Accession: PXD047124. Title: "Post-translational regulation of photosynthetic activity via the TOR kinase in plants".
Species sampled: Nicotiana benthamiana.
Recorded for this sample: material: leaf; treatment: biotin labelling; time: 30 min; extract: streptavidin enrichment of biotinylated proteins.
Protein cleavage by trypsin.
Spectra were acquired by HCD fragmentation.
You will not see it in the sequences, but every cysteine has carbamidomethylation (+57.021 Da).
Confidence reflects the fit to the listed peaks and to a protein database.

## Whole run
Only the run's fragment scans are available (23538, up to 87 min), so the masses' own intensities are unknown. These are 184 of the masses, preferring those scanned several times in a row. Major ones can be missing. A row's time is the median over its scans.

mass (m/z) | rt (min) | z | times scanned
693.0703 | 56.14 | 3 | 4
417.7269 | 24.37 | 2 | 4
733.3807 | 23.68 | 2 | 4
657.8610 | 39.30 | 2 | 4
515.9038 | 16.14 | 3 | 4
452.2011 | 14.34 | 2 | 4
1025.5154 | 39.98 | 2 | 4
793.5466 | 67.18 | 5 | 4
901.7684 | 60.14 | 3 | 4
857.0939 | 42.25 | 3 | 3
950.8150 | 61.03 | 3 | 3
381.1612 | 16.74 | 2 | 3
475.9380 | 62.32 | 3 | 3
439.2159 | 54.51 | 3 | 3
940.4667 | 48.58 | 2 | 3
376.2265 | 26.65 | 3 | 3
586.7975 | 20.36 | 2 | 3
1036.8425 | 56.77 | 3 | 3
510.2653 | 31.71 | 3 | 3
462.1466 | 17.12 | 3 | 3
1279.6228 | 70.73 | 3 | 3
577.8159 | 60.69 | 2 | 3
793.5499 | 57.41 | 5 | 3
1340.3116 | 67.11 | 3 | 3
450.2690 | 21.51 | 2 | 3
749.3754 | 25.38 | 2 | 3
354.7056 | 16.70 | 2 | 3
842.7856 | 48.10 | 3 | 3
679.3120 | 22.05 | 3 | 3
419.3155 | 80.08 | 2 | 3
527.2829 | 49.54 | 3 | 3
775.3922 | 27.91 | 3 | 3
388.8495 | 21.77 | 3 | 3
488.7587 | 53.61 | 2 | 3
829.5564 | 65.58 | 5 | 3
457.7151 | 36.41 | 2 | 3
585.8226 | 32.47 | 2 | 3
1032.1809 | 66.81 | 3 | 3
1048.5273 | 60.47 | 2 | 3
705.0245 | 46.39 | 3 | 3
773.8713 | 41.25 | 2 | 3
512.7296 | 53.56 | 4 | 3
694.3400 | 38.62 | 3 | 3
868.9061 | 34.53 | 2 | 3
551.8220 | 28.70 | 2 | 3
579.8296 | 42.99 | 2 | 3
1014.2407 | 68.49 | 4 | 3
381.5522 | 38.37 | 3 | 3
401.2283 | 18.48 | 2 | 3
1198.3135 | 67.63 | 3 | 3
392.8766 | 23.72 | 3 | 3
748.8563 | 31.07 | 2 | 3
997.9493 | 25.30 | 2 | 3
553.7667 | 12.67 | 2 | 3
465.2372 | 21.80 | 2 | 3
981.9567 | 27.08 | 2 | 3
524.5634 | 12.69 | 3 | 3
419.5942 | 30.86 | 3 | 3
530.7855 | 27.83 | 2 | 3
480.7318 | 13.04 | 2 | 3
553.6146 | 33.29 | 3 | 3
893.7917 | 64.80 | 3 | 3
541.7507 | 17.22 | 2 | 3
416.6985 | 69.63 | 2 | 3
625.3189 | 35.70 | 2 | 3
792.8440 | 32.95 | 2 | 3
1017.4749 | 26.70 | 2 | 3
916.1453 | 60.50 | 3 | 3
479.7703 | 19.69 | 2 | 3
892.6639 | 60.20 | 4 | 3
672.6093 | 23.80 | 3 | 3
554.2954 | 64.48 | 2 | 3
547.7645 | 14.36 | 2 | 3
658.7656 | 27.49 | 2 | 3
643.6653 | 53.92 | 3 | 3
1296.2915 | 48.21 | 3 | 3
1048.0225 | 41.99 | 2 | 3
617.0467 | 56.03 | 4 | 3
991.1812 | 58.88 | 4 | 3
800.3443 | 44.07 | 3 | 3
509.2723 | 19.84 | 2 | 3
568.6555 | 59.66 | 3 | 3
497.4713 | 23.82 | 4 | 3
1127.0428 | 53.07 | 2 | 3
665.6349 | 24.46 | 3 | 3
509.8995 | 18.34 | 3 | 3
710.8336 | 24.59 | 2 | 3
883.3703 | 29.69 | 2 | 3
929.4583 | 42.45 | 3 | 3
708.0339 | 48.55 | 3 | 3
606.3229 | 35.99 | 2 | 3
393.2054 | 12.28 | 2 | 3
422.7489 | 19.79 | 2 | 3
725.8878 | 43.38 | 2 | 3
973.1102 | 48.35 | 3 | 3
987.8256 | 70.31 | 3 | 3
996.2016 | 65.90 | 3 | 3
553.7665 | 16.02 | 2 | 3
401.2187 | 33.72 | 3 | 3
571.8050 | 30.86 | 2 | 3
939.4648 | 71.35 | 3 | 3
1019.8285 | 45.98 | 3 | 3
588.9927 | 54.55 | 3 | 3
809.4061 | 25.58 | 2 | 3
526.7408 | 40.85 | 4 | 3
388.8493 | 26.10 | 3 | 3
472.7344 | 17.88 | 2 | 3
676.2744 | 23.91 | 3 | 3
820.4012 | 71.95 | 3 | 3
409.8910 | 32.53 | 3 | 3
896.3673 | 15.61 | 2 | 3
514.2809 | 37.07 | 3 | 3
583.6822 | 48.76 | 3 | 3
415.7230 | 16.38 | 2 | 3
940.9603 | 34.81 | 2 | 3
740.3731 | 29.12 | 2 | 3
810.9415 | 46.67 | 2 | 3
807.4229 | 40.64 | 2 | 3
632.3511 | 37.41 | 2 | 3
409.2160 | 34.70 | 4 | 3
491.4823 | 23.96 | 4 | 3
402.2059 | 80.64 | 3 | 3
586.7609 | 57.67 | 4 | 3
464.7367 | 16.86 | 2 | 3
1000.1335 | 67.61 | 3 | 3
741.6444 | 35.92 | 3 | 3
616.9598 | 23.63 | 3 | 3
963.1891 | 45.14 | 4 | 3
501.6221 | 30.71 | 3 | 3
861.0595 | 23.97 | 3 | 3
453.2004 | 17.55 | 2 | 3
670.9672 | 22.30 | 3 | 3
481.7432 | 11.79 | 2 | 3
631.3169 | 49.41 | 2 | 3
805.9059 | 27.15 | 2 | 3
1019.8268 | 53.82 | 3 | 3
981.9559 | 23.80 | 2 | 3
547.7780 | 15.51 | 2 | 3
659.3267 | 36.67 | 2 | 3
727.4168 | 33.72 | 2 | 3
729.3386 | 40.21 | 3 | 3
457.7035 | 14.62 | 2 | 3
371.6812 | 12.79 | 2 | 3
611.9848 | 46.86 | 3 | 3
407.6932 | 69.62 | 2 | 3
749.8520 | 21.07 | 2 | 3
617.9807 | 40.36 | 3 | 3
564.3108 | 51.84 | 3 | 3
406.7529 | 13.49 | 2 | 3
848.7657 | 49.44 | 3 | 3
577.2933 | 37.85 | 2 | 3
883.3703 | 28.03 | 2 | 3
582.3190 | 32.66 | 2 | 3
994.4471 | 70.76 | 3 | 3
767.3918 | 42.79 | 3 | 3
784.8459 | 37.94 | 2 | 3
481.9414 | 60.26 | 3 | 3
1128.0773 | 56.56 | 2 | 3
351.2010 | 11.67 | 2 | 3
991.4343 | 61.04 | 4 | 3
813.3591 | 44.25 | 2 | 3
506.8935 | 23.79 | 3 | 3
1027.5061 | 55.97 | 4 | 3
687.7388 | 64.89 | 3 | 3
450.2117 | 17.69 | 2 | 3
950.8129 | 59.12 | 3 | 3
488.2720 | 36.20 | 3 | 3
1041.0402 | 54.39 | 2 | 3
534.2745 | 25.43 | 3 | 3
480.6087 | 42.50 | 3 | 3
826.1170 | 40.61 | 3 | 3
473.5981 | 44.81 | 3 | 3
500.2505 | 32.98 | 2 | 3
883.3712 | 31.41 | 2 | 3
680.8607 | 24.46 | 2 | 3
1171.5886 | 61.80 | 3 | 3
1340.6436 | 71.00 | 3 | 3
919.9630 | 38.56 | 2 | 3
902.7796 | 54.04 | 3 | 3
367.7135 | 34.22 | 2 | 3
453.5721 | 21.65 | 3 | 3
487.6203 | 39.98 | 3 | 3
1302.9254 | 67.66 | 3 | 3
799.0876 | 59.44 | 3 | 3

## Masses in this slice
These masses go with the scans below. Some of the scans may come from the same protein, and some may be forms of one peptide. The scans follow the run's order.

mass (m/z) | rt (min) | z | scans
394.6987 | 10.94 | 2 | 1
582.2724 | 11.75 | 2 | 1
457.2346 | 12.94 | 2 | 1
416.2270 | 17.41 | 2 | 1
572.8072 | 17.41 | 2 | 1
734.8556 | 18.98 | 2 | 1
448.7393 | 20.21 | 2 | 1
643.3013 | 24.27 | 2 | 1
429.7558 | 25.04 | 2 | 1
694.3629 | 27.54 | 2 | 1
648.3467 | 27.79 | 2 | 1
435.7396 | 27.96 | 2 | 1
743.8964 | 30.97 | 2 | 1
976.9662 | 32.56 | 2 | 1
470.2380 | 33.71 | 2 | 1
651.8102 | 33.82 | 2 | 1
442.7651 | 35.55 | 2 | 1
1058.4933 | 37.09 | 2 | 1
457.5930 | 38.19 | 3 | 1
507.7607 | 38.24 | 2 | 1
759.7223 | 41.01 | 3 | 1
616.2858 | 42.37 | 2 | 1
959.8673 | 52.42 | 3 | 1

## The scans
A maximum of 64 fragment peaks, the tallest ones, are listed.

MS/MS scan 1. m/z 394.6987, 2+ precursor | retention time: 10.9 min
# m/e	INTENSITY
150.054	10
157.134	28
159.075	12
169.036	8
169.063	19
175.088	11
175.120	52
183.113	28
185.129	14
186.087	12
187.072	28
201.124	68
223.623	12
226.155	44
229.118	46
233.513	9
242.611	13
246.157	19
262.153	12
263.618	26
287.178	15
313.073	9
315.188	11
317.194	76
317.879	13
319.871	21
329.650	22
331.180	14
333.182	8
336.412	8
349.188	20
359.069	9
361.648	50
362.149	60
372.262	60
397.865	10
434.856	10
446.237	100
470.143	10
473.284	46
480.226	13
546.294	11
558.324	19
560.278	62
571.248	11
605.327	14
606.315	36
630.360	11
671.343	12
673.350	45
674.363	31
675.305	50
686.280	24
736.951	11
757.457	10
Matched peaks: y1 at 175.120 | y2 at 262.153 | y3 at 349.188 | y4 at 446.237 | y4 2+ at 223.623 | y5 at 560.278 | y6 at 675.305 | b2 at 229.118 | a2 at 201.124
Ranking: {"LDNPSSR": "99%"}

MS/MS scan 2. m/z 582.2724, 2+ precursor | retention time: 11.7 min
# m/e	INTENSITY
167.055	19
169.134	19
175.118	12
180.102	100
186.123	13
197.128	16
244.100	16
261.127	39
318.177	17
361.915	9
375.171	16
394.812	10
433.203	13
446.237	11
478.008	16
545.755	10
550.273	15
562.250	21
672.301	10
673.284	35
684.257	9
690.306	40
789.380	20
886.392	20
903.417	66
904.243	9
Matched peaks: y3 at 318.177 | y4 at 433.203 | y5 at 562.250 | y6 at 690.306 | y7 at 789.380 | y8 at 903.417 | b2 at 261.127 | b3 at 375.171 | y2-H2O at 186.123 | y6-H2O at 672.301 | y6-NH3 at 673.284 | y8-NH3 at 886.392 | b2-CH4SO at 197.128 | prec-CH4SO 2+ at 550.273
Ranking: {"LM[Oxidation]NVQEDNGK": "99%"}

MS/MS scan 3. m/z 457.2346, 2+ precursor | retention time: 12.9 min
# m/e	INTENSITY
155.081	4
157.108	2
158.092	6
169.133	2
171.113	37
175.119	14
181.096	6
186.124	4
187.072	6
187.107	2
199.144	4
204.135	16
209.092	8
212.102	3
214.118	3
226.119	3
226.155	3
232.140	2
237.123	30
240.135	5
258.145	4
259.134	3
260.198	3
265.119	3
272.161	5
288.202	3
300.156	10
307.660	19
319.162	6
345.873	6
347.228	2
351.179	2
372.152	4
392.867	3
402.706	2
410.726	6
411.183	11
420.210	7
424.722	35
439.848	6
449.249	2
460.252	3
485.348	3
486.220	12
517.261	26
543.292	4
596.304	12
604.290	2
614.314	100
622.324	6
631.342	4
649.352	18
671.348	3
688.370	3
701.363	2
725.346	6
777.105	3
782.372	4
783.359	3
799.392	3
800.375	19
Matched peaks: y2 at 204.135 | y3 at 319.162 | y4 at 420.210 | y5 at 517.261 | y5 2+ at 259.134 | y6 at 614.314 | y6 2+ at 307.660 | y8 at 800.375 | b2 at 171.113 | b3 at 300.156 | y2-H2O at 186.124 | y2-NH3 at 187.107 | y6-H2O at 596.304 | y7-H2O at 725.346 | y8-H2O at 782.372 | y8-NH3 at 783.359 | a3 at 272.161 | GE internal at 187.072
Ranking: {"LGEPPTDGK": "99%"}

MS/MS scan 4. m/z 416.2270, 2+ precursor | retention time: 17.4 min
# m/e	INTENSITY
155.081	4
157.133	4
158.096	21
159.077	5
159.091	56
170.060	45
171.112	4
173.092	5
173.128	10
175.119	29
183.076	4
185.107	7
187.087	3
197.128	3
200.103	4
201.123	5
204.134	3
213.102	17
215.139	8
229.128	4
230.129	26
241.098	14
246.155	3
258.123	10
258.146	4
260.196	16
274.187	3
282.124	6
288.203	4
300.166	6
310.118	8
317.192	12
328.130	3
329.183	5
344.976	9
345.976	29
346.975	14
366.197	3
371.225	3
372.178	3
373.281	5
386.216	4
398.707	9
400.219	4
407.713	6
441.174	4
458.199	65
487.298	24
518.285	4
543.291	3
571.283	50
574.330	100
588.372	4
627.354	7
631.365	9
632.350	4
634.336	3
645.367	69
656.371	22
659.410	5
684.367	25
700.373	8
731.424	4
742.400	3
Matched peaks: y1 at 175.119 | y2 at 246.155 | y3 at 317.192 | y5 at 487.298 | y6 at 574.330 | y7 at 645.367 | b2 at 258.123 | y2-NH3 at 229.128 | y3-NH3 at 300.166 | y7-H2O at 627.354 | a2 at 230.129 | prec-NH3 2+ at 407.713 | AS internal at 159.077 | AV internal at 171.112 | SAV internal at 258.146 | ASAV internal at 329.183 | immonium W at 159.091
Ranking: {"WASAVAAR": "99%"}

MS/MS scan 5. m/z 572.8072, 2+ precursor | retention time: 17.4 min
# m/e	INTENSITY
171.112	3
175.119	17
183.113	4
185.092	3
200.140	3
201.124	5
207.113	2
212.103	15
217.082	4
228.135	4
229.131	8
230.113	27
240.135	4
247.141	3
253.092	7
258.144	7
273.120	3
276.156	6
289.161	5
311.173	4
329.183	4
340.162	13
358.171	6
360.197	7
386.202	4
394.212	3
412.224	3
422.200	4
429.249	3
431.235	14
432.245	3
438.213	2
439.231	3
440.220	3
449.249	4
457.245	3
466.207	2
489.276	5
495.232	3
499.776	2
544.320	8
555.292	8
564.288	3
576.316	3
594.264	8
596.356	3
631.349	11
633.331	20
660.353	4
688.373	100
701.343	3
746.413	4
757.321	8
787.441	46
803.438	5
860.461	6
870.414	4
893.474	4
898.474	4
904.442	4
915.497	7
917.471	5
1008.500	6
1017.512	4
Matched peaks: y1 at 175.119 | y3 at 289.161 | y4 at 360.197 | y5 at 431.235 | y6 at 544.320 | y7 at 631.349 | y8 at 688.373 | y9 at 787.441 | y10 at 915.497 | b3 at 230.113 | b4 at 358.171 | b5 at 457.245 | y10-NH3 at 898.474 | y10-H2O 2+ at 449.249 | y11-H2O 2+ at 499.776 | b3-H2O at 212.103 | b4-H2O at 340.162 | b5-H2O at 439.231 | prec-NH3 2+ at 564.288 | SI-H2O internal at 183.113 | QV-CO internal at 200.140 | SI internal at 201.124 | QV internal at 228.135 | GSI-H2O internal at 240.135 | GSI internal at 258.144 | TQV-H2O internal at 311.173 | TQV internal at 329.183 | TQVG internal at 386.202
Ranking: {"GATQVGSIAAGGR": "99%"}

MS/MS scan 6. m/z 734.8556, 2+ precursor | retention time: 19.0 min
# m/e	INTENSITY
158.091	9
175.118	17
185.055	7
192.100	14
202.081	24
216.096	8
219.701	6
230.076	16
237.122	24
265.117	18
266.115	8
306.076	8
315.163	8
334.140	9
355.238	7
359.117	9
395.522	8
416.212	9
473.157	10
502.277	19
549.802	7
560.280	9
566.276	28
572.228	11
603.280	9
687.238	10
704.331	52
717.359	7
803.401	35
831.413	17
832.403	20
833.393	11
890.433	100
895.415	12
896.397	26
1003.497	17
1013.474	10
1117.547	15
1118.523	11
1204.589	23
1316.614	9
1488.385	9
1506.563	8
Matched peaks: y1 at 175.118 | y5 at 603.280 | y6 at 704.331 | y7 at 803.401 | y8 at 890.433 | y9 at 1003.497 | y10 at 1117.547 | y11 at 1204.589 | b2 at 265.117 | y1-NH3 at 158.091 | b3-H2O at 334.140 | a2 at 237.122 | SN internal at 202.081 | TN internal at 216.096 | ND internal at 230.076 | SNL internal at 315.163 | TSNL internal at 416.212
Ranking: {"YTSNLSVTNDQAR": "99%"}

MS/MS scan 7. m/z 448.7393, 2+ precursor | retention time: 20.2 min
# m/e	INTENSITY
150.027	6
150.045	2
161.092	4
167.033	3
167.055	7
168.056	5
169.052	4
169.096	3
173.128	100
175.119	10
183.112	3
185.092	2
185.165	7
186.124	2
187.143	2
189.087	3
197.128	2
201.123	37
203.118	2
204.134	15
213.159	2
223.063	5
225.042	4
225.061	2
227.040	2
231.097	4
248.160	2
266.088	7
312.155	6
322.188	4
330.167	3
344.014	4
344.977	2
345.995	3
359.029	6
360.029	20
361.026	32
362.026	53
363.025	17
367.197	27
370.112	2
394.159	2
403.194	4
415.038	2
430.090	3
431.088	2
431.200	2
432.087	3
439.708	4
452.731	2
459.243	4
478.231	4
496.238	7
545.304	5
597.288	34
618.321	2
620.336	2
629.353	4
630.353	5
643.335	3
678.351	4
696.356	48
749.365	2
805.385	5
Matched peaks: y2 at 204.134 | y3 at 367.197 | y4 at 496.238 | y5 at 597.288 | y6 at 696.356 | b2 at 201.123 | y2-H2O at 186.124 | y4-H2O at 478.231 | y6-H2O at 678.351 | b2-H2O at 183.112 | a2 at 173.128 | LV-CO internal at 185.165 | LV internal at 213.159 | TE internal at 231.097 | VTE-H2O internal at 312.155 | VTE internal at 330.167 | TEY internal at 394.159
Ranking: {"SLVTEYGK": "99%"}

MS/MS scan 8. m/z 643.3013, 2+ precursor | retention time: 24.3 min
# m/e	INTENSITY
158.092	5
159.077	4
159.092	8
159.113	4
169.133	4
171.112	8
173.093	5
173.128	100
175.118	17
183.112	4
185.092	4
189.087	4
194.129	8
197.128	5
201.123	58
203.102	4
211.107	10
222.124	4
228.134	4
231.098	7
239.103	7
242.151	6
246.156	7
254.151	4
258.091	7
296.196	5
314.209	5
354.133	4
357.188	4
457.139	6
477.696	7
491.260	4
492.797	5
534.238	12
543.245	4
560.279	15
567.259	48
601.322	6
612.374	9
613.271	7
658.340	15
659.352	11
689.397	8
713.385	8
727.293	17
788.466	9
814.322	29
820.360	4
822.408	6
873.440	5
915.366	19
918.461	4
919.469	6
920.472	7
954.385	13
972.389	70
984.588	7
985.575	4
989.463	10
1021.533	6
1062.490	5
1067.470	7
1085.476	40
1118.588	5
Matched peaks: y4 at 567.259 | y5 at 727.293 | y6 at 814.322 | y7 at 915.366 | y8 at 972.389 | y9 at 1085.476 | y9 2+ at 543.245 | b2 at 201.123 | b3 at 314.209 | y8-H2O at 954.385 | y8-H2O 2+ at 477.696 | y9-H2O at 1067.470 | y9-H2O 2+ at 534.238 | b2-H2O at 183.112 | b3-H2O at 296.196 | a2 at 173.128 | GT internal at 159.077 | LG internal at 171.112 | TS internal at 189.087 | CP internal at 258.091
Ranking: {"SILGTSCPCYK": "99%"}

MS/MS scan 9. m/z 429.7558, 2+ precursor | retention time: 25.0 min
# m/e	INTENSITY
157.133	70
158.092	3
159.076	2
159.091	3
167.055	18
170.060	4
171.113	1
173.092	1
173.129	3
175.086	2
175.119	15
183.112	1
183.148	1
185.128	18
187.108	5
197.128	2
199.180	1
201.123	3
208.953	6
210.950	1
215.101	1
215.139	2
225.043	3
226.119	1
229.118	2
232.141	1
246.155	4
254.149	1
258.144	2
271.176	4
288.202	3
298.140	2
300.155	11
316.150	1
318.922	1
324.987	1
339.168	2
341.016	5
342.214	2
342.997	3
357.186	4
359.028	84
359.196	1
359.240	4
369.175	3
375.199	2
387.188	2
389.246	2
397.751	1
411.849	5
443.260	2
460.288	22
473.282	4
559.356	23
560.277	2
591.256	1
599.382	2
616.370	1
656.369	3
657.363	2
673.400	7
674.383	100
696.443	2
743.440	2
Matched peaks: y1 at 175.119 | y2 at 288.202 | y3 at 359.240 | y4 at 460.288 | y5 at 559.356 | y6 at 674.383 | b2 at 185.128 | b3 at 300.155 | y1-NH3 at 158.092 | y2-NH3 at 271.176 | y3-NH3 at 342.214 | y4-NH3 at 443.260 | y6-H2O at 656.369 | a2 at 157.133 | TA internal at 173.092 | VT-CO internal at 173.129 | VT-H2O internal at 183.112 | DV-CO internal at 187.108 | VT internal at 201.123 | DV internal at 215.101 | ID internal at 229.118 | DVT-H2O internal at 298.140 | DVT internal at 316.150 | DVTA internal at 387.188
Ranking: {"AIDVTALR": "99%"}

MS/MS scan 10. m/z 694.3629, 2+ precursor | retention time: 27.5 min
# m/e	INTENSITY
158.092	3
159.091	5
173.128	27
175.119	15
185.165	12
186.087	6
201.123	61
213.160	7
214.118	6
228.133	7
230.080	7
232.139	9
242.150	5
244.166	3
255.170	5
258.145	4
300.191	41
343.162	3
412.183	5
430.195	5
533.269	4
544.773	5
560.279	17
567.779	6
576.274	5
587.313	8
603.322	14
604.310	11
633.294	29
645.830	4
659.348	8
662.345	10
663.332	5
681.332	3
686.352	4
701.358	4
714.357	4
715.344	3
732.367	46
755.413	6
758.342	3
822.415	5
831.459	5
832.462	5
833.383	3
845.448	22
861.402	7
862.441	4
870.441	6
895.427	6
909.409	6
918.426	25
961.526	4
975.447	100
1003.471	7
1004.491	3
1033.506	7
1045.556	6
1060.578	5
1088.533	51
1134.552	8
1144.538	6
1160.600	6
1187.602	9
Matched peaks: y1 at 175.119 | y2 at 232.139 | y6 at 603.322 | y7 at 732.367 | y8 at 861.402 | y9 at 918.426 | y10 at 975.447 | y11 at 1088.533 | y11 2+ at 544.773 | y12 at 1187.602 | b2 at 201.123 | b3 at 300.191 | y1-NH3 at 158.092 | y7-H2O at 714.357 | a2 at 173.128 | LV-CO internal at 185.165 | LV internal at 213.160 | LGG internal at 228.133 | SIG internal at 258.145
Ranking: {"SLVLGGEEGNSIGR": "99%"}

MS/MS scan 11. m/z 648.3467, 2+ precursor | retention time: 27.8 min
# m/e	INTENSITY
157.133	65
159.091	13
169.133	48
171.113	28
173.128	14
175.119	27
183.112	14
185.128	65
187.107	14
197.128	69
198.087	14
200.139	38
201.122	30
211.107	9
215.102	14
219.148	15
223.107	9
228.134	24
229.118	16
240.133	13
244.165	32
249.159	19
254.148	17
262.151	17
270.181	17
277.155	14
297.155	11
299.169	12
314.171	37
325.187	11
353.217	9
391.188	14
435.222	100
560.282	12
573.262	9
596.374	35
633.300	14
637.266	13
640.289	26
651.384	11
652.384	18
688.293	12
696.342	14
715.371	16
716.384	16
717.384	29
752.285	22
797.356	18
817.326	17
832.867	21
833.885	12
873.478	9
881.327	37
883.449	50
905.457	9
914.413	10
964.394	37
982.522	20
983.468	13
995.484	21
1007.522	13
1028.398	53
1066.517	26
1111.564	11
Matched peaks: y2 at 244.165 | y6 at 596.374 | y9 at 883.449 | y10 at 982.522 | y11 at 1111.564 | b2 at 185.128 | b3 at 314.171 | b8 at 797.356 | a2 at 157.133 | PAA internal at 240.133 | PAAL internal at 353.217
Ranking: {"ALEVGDDPAALPK": "99%"}

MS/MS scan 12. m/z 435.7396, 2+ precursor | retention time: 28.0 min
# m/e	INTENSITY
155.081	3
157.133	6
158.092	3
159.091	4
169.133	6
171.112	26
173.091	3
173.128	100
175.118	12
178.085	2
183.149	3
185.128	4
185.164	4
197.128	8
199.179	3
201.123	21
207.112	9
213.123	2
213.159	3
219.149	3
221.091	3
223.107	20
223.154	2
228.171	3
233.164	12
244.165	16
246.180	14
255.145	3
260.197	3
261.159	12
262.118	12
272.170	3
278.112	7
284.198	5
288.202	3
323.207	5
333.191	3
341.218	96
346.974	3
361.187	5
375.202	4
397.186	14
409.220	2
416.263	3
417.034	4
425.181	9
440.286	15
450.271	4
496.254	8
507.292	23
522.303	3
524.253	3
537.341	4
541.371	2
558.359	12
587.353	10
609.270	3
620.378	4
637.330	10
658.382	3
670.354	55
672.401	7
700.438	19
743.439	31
Matched peaks: y2 at 246.180 | y4 at 450.271 | y5 at 507.292 | y6 at 670.354 | b2 at 201.123 | y2-H2O at 228.171 | a2 at 173.128 | GGF internal at 262.118 | YGG internal at 278.112 | GGFV internal at 361.187 | YGGF internal at 425.181
Ranking: {"SLYGGFVK": "95%"}

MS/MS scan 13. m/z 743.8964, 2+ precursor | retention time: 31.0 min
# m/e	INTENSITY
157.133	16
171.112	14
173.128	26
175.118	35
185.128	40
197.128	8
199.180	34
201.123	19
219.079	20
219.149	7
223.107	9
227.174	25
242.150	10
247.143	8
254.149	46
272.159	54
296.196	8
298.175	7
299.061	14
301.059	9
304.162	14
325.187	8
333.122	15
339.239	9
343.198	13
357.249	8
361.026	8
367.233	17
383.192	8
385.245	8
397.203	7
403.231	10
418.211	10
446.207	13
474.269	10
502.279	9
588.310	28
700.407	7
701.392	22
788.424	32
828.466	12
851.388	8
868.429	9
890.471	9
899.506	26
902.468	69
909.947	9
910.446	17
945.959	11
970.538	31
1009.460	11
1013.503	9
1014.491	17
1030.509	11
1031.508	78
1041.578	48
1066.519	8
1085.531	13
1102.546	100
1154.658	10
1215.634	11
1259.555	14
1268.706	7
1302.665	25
Matched peaks: y1 at 175.118 | y2 at 304.162 | y3 at 403.231 | y4 at 474.269 | y5 at 588.310 | y6 at 701.392 | y7 at 788.424 | y8 at 902.468 | y9 at 1031.508 | y10 at 1102.546 | y11 at 1215.634 | y12 at 1302.665 | b2 at 185.128 | b3 at 272.159 | b4 at 385.245 | y9-H2O at 1013.503 | y9-NH3 at 1014.491 | y10-NH3 at 1085.531 | b3-H2O at 254.149 | b4-H2O at 367.233 | a2 at 157.133 | a4 at 357.249 | AV internal at 171.112 | SL-CO internal at 173.128 | SL internal at 201.123 | ASLA internal at 343.198
Ranking: {"LASLAENSLNAVER": "99%"}

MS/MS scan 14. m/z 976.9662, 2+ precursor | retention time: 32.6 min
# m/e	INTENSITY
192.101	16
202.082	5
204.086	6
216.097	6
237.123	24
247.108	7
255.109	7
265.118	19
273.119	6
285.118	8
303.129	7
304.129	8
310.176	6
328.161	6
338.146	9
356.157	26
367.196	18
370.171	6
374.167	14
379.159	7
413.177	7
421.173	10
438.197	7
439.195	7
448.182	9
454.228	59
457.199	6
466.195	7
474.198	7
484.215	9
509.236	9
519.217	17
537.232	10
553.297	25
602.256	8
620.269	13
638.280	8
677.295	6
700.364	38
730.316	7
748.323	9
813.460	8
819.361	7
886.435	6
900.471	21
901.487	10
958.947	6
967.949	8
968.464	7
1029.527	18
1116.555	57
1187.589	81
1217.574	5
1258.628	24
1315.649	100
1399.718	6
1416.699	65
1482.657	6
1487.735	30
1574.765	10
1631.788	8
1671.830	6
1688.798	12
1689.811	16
Matched peaks: y2 at 310.176 | y3 at 367.196 | y4 at 454.228 | y5 at 553.297 | y6 at 700.364 | y9 at 1029.527 | y10 at 1116.555 | y11 at 1187.589 | y12 at 1258.628 | y13 at 1315.649 | y14 at 1416.699 | y15 at 1487.735 | y16 at 1574.765 | y17 at 1631.788 | y18 at 1688.798 | b2 at 265.118 | b4 at 379.159 | b5 at 466.195 | b6 at 537.232 | b7 at 638.280 | y19-H2O 2+ at 886.435 | b2-H2O at 247.108 | b3-H2O at 304.129 | b5-H2O at 448.182 | b6-H2O at 519.217 | b7-H2O at 620.269 | b9-H2O at 748.323 | b10-H2O at 819.361 | a2 at 237.123 | a5 at 438.197 | a6 at 509.236 | prec-H2O 2+ at 967.949 | GGS internal at 202.082 | TGG internal at 216.097 | GGSA internal at 273.119 | TGGS internal at 303.129 | y18 isotope at 1689.811
Ranking: {"YTGGSATGAASESLFVSGYK": "99%"}

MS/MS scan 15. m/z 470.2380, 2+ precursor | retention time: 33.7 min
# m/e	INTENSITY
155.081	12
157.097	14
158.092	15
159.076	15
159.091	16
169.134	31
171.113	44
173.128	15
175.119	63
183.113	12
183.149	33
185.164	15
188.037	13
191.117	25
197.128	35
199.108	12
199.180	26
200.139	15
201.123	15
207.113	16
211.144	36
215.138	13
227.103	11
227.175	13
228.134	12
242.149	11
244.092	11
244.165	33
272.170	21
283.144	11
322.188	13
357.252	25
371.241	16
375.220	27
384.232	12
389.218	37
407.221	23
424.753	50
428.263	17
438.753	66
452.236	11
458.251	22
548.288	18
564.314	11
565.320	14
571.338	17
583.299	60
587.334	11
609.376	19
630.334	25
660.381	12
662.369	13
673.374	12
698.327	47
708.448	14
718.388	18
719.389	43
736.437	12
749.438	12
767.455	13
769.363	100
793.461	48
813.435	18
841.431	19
Matched peaks: y1 at 175.119 | y2 at 322.188 | y4 at 583.299 | y5 at 698.327 | y6 at 769.363 | b2 at 171.113 | b3 at 242.149 | y1-NH3 at 158.092
Ranking: {"GLADFNFR": "99%"}

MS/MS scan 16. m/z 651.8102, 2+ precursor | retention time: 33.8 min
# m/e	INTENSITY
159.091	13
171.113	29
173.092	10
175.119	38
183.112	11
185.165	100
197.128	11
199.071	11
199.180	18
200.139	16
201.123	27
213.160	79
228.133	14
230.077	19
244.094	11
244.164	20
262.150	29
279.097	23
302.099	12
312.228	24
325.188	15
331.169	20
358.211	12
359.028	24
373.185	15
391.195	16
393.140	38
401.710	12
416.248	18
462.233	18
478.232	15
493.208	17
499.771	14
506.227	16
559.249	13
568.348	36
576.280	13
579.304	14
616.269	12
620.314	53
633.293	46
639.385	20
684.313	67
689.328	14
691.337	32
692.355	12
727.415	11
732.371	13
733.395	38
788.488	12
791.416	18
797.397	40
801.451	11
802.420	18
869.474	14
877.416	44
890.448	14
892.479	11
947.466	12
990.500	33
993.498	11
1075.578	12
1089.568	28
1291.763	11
Matched peaks: y1 at 175.119 | y6 at 684.313 | y7 at 797.397 | b2 at 279.097 | b3 at 393.140 | b4 at 506.227 | y6-CH4SO at 620.314 | y7-CH4SO at 733.395 | y8-H2O at 892.479 | a4 at 478.232
Ranking: {"YDNLIGM[Oxidation]FGTR": "99%"}
Further peaks fit a co-eluting peptide: VAPEEHPVLLTEAPLNPK/3 at m/z 652.03, with b2 at 171.113 | y2 at 244.164 | y3 at 358.211 | y5 at 568.348 | y6 at 639.385 | y8 at 869.474 | y12 at 1291.763

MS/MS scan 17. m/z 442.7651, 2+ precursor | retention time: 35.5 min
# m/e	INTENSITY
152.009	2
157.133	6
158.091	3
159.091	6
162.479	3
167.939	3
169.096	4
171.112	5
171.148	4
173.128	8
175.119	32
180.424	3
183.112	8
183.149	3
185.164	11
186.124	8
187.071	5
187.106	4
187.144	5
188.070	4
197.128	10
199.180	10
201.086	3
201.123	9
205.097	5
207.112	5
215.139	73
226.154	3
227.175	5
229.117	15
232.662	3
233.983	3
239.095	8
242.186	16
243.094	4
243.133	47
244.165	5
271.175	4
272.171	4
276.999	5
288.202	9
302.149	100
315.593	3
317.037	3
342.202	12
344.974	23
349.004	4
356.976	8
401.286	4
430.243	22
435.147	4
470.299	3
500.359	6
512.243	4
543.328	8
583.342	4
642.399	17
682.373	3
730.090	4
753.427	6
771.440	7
Matched peaks: y1 at 205.097 | y2 at 302.149 | y3 at 430.243 | y4 at 543.328 | y4 2+ at 272.171 | y5 at 642.399 | y6 at 771.440 | b2 at 243.133 | b3 at 342.202 | y6-H2O at 753.427 | a2 at 215.139 | EV-CO internal at 201.123 | KP internal at 226.154 | EV internal at 229.117 | LK internal at 242.186 | EVLK internal at 470.299 | immonium W at 159.091
Ranking: {"LEVLKPW": "99%"}

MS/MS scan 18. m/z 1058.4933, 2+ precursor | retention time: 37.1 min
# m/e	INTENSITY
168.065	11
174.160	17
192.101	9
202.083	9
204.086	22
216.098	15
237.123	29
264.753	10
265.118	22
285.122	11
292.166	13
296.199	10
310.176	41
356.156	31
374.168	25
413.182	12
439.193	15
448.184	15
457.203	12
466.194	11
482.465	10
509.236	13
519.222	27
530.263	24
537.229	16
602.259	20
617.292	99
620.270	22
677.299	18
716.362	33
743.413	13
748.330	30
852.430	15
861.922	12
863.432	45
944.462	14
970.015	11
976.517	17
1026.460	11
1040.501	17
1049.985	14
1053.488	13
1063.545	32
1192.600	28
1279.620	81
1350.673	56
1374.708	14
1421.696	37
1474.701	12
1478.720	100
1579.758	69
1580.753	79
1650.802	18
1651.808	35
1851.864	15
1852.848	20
Relative to scan 14, this peptide measures about 163.05 Da heavier. Recurring here: scan 14's b2, b5 and b6. Shifted by that mass: that scan's y3 to 530.263 (y4 here), y4 to 617.292 (y5 here), y5 to 716.362 (y6 here), y6 to 863.432 (y7 here), y9 to 1192.600 (y10 here).
Matched peaks: y2 at 310.176 | y4 at 530.263 | y5 at 617.292 | y6 at 716.362 | y7 at 863.432 | y8 at 976.517 | y9 at 1063.545 | y10 at 1192.600 | y11 at 1279.620 | y12 at 1350.673 | y13 at 1421.696 | y14 at 1478.720 | y15 at 1579.758 | y16 at 1650.802 | y19 at 1851.864 | b2 at 265.118 | b5 at 466.194 | b6 at 537.229 | y2-H2O at 292.166 | b5-H2O at 448.184 | b6-H2O at 519.222 | b7-H2O at 620.270 | b8-H2O at 677.299 | b9-H2O at 748.330 | a2 at 237.123 | a6 at 509.236 | prec-NH3 2+ at 1049.985 | GGS internal at 202.083 | TGG internal at 216.098 | y15 isotope at 1580.753 | y16 isotope at 1651.808
Ranking: {"YTGGSATGAASESLFVSGYKY": "99%"}

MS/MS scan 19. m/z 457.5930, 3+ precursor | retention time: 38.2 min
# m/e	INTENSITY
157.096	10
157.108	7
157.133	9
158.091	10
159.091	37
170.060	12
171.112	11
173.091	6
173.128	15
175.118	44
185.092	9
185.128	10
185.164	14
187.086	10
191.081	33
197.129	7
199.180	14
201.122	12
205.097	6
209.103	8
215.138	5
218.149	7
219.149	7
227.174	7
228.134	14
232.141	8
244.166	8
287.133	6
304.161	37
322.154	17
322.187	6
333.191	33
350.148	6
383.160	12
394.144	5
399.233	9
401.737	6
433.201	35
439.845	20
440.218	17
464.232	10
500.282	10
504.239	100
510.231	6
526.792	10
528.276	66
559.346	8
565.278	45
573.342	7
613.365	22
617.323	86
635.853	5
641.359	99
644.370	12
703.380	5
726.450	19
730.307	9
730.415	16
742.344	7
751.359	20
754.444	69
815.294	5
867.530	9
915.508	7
Matched peaks: y1 at 175.118 | y2 at 304.161 | y3 at 433.201 | y4 at 504.239 | y5 at 617.323 | b3 at 399.233 | b4 at 528.276 | b5 at 641.359 | b6 at 754.444 | b7 at 867.530 | y1-H2O at 157.108 | y1-NH3 at 158.091 | y2-NH3 at 287.133 | a4 at 500.282 | a5 at 613.365 | a6 at 726.450 | LA-CO internal at 157.133 | LA internal at 185.128 | LL-CO internal at 199.180 | LL internal at 227.174
Ranking: {"RLEELLLAEER": "99%"}

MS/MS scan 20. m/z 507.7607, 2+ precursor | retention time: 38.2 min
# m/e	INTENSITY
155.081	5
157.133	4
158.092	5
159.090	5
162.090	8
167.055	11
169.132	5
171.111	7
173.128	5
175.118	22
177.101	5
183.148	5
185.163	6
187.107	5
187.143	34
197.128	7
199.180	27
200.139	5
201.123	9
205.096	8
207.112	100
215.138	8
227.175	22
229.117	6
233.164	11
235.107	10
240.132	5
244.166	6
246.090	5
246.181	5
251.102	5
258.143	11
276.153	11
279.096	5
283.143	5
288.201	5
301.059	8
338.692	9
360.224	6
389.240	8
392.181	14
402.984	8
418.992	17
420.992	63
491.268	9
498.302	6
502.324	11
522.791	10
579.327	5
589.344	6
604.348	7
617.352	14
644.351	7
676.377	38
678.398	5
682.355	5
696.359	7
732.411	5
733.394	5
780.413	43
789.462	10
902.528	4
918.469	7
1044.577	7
Matched peaks: y2 at 276.153 | y3 at 389.240 | y4 at 502.324 | y5 at 617.352 | y6 at 780.413 | b2 at 235.107 | y2-H2O at 258.143 | a2 at 207.112 | YDL internal at 392.181
Ranking: {"SFYDLLEK": "98%"}
Further peaks fit a co-eluting peptide: LLRDYQELMNVK/3 at m/z 507.94, with b2 at 227.175 | y2 at 246.181 | y3 at 360.224 | y4 at 491.268 | b4 at 498.302 | y5 at 604.348 | y6 at 733.394 | b7 at 918.469

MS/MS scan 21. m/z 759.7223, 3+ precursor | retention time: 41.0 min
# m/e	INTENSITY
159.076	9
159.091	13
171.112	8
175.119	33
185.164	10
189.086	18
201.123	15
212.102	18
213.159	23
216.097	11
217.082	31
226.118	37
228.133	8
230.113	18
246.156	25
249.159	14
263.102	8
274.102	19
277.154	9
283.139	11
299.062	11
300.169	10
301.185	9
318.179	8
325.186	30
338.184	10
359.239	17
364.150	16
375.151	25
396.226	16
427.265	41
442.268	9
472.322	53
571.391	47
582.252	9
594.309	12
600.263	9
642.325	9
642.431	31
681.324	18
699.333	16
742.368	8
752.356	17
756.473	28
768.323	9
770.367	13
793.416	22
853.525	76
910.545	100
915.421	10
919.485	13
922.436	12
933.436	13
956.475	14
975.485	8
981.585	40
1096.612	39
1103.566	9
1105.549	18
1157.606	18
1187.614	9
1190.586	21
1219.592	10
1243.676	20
Matched peaks: y1 at 175.119 | y2 at 246.156 | y3 at 359.239 | y4 at 472.322 | y5 at 571.391 | y6 at 642.431 | y7 at 756.473 | y8 at 853.525 | y8 2+ at 427.265 | y9 at 910.545 | y10 at 981.585 | y11 at 1096.612 | y12 at 1243.676 | b2 at 217.082 | b3 at 274.102 | b4 at 375.151 | b6 at 600.263 | b7 at 699.333 | b8 at 770.367 | b9 at 933.436 | b6-H2O at 582.252 | b7-H2O at 681.324 | b8-H2O at 752.356 | b9-H2O at 915.421 | a2 at 189.086 | a8 at 742.368 | GT internal at 159.076 | VA internal at 171.112 | VL-CO internal at 185.164 | PN internal at 212.102 | VL internal at 213.159 | PQ internal at 226.118 | QV internal at 228.133 | FD internal at 263.102 | PNA internal at 283.139 | PQV internal at 325.186 | TFD internal at 364.150 | PQVA internal at 396.226
Ranking: {"SEGTPQVAYTFDAGPNAVLIAR": "99%"}

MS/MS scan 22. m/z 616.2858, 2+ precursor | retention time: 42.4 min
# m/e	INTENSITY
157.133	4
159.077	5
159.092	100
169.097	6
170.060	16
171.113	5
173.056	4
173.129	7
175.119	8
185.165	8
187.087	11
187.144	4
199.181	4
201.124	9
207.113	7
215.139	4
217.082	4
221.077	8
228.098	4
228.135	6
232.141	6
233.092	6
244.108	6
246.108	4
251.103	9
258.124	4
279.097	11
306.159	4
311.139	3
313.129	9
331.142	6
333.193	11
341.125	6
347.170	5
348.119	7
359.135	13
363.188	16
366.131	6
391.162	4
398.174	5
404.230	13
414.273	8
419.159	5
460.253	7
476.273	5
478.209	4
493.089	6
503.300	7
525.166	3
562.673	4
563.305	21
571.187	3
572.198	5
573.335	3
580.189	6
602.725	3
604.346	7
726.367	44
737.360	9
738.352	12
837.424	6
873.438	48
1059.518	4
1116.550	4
Matched peaks: y3 at 363.188 | y4 at 476.273 | y5 at 563.305 | y6 at 726.367 | y7 at 873.438 | y8 at 1059.518 | b2 at 173.056 | b3 at 359.135 | b3-H2O at 341.125 | a3 at 331.142 | SL-CO internal at 173.129 | SL internal at 201.124 | SE internal at 217.082 | YS-H2O internal at 233.092 | GW internal at 244.108 | YS internal at 251.103 | FY internal at 311.139 | FYS internal at 398.174 | immonium W at 159.092
Ranking: {"N[Deamidated]GWFYSLSEK": "98%"}

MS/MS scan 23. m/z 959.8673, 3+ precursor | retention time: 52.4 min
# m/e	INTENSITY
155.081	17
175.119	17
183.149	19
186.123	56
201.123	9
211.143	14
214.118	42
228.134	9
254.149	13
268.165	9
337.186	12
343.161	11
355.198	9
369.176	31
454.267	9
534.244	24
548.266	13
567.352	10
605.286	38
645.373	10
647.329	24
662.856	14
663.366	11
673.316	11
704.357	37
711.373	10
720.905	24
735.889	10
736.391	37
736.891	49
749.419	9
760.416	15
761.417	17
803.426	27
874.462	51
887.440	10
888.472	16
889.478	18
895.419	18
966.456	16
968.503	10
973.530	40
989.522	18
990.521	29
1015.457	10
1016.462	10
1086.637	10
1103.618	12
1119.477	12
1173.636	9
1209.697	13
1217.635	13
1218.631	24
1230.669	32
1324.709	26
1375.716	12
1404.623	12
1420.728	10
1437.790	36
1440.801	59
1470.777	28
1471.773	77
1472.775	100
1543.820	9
Matched peaks: y6 at 548.266 | y7 at 605.286 | y8 at 704.357 | y9 at 803.426 | y10 at 874.462 | y11 at 973.530 | y13 at 1173.636 | y14 at 1230.669 | y16 at 1440.801 | y16 2+ at 720.905 | b4 at 454.267 | b11 at 1209.697 | b12 at 1324.709 | b12 2+ at 662.856 | b13 at 1437.790 | y2-H2O at 186.123 | y15-H2O 2+ at 663.366 | a2 at 201.123 | VGG internal at 214.118 | PIG internal at 268.165 | EKP-H2O internal at 337.186 | NLD internal at 343.161 | EKP internal at 355.198 | PIGSLV internal at 567.352
Ranking: {"VEKPTLSNINLDIPIGSLVAVVGGTGEGK": "90%"}

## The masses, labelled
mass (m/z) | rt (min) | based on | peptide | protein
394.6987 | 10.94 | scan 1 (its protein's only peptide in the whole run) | LDNPSSR | Uncharacterized protein LOC104239032 (A0A1U7XQH3) (rests on one peptide)
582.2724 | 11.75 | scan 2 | LM[Oxidation]NVQEDNGK | NbMVD1a
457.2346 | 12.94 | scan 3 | LGEPPTDGK | Uncharacterized protein LOC104210232 (A0A1U7UT42)
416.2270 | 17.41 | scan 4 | WASAVAAR | Uncharacterized protein LOC104210232 (A0A1U7UT42)
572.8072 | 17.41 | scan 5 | GATQVGSIAAGGR | Histidine--tRNA ligase, cytoplasmic (A0A1U7X183)
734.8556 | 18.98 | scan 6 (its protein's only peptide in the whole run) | YTSNLSVTNDQAR | rpoC2 (rests on one peptide)
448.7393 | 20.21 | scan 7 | SLVTEYGK | Aspartic proteinase A1-like (A0A1U7VHB7)
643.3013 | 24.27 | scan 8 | SILGTSCPCYK | Keratinocyte proline-rich protein-like (A0A1U7WSE0) (or a close relative)
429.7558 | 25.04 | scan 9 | AIDVTALR | ABC-type xenobiotic transporter (A0A1S4A2P0)
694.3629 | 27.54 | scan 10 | SLVLGGEEGNSIGR | ABC-type xenobiotic transporter (A0A1S4A2P0)
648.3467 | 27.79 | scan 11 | ALEVGDDPAALPK | Ras-related protein RABA1f-like (A0A1U7VKS7)
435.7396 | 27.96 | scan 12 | SLYGGFVK | NbMVD1a
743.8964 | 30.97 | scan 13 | LASLAENSLNAVER | ABC-type xenobiotic transporter (A0A1S4A2P0)
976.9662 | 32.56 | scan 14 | YTGGSATGAASESLFVSGYK | Fructose-bisphosphate aldolase (A0A1U7YCG5)
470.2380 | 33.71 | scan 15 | GLADFNFR | Protein ACTIVITY OF BC1 COMPLEX KINASE 1, chloroplastic (A0A1S3ZYB8)
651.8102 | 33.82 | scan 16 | YDNLIGM[Oxidation]FGTR | Histidine--tRNA ligase, cytoplasmic (A0A1U7X183)
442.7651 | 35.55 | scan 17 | LEVLKPW | Fructose-bisphosphate aldolase (A0A1U7YCG5)
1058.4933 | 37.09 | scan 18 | YTGGSATGAASESLFVSGYKY | Fructose-bisphosphate aldolase (A0A1U7YCG5)
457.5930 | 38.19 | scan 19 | RLEELLLAEER | ABC-type xenobiotic transporter (A0A1S4A2P0)
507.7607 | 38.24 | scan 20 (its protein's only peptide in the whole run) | SFYDLLEK | Cytochrome c oxidase subunit 5C (A0A1U7W7R9) (rests on one peptide)
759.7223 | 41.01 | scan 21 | SEGTPQVAYTFDAGPNAVLIAR | NbMVD1a
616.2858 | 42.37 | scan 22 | N[Deamidated]GWFYSLSEK | Uncharacterized protein LOC104210232 (A0A1U7UT42)
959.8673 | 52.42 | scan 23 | VEKPTLSNINLDIPIGSLVAVVGGTGEGK | ABC-type xenobiotic transporter (A0A1S4A2P0)

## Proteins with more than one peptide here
- Scans 2, 12 and 21: 3 peptides of Diphosphomevalonate decarboxylase (NbMVD1a, A0A0H5AWE2, Nicotiana benthamiana). These scans cover residues 146-155, 170-177 and 302-323 of its 422 residues.
- Scans 3, 4 and 22: 3 peptides of Uncharacterized protein LOC104210232 (LOC104210232, A0A1U7UT42, Nicotiana sylvestris). These scans cover residues 147-155, 170-177 and 278-287 of its 310 residues.
- Scans 5 and 16: 2 peptides of Histidine--tRNA ligase, cytoplasmic (LOC104232028, A0A1U7X183, Nicotiana sylvestris). These scans cover residues 709-732 of its 858 residues.
- Scans 9, 10, 13, 19 and 23: 5 peptides of ABC-type xenobiotic transporter (LOC107793093, A0A1S4A2P0, Nicotiana tabacum). These scans cover residues 590-600, 628-656, 713-720, 1201-1214 and 1490-1503 of its 1627 residues.
- Scans 14, 17 and 18: 3 peptides of Fructose-bisphosphate aldolase (LOC104245697, A0A1U7YCG5, Nicotiana sylvestris). These scans cover residues 284-290 and 337-357 of its 357 residues.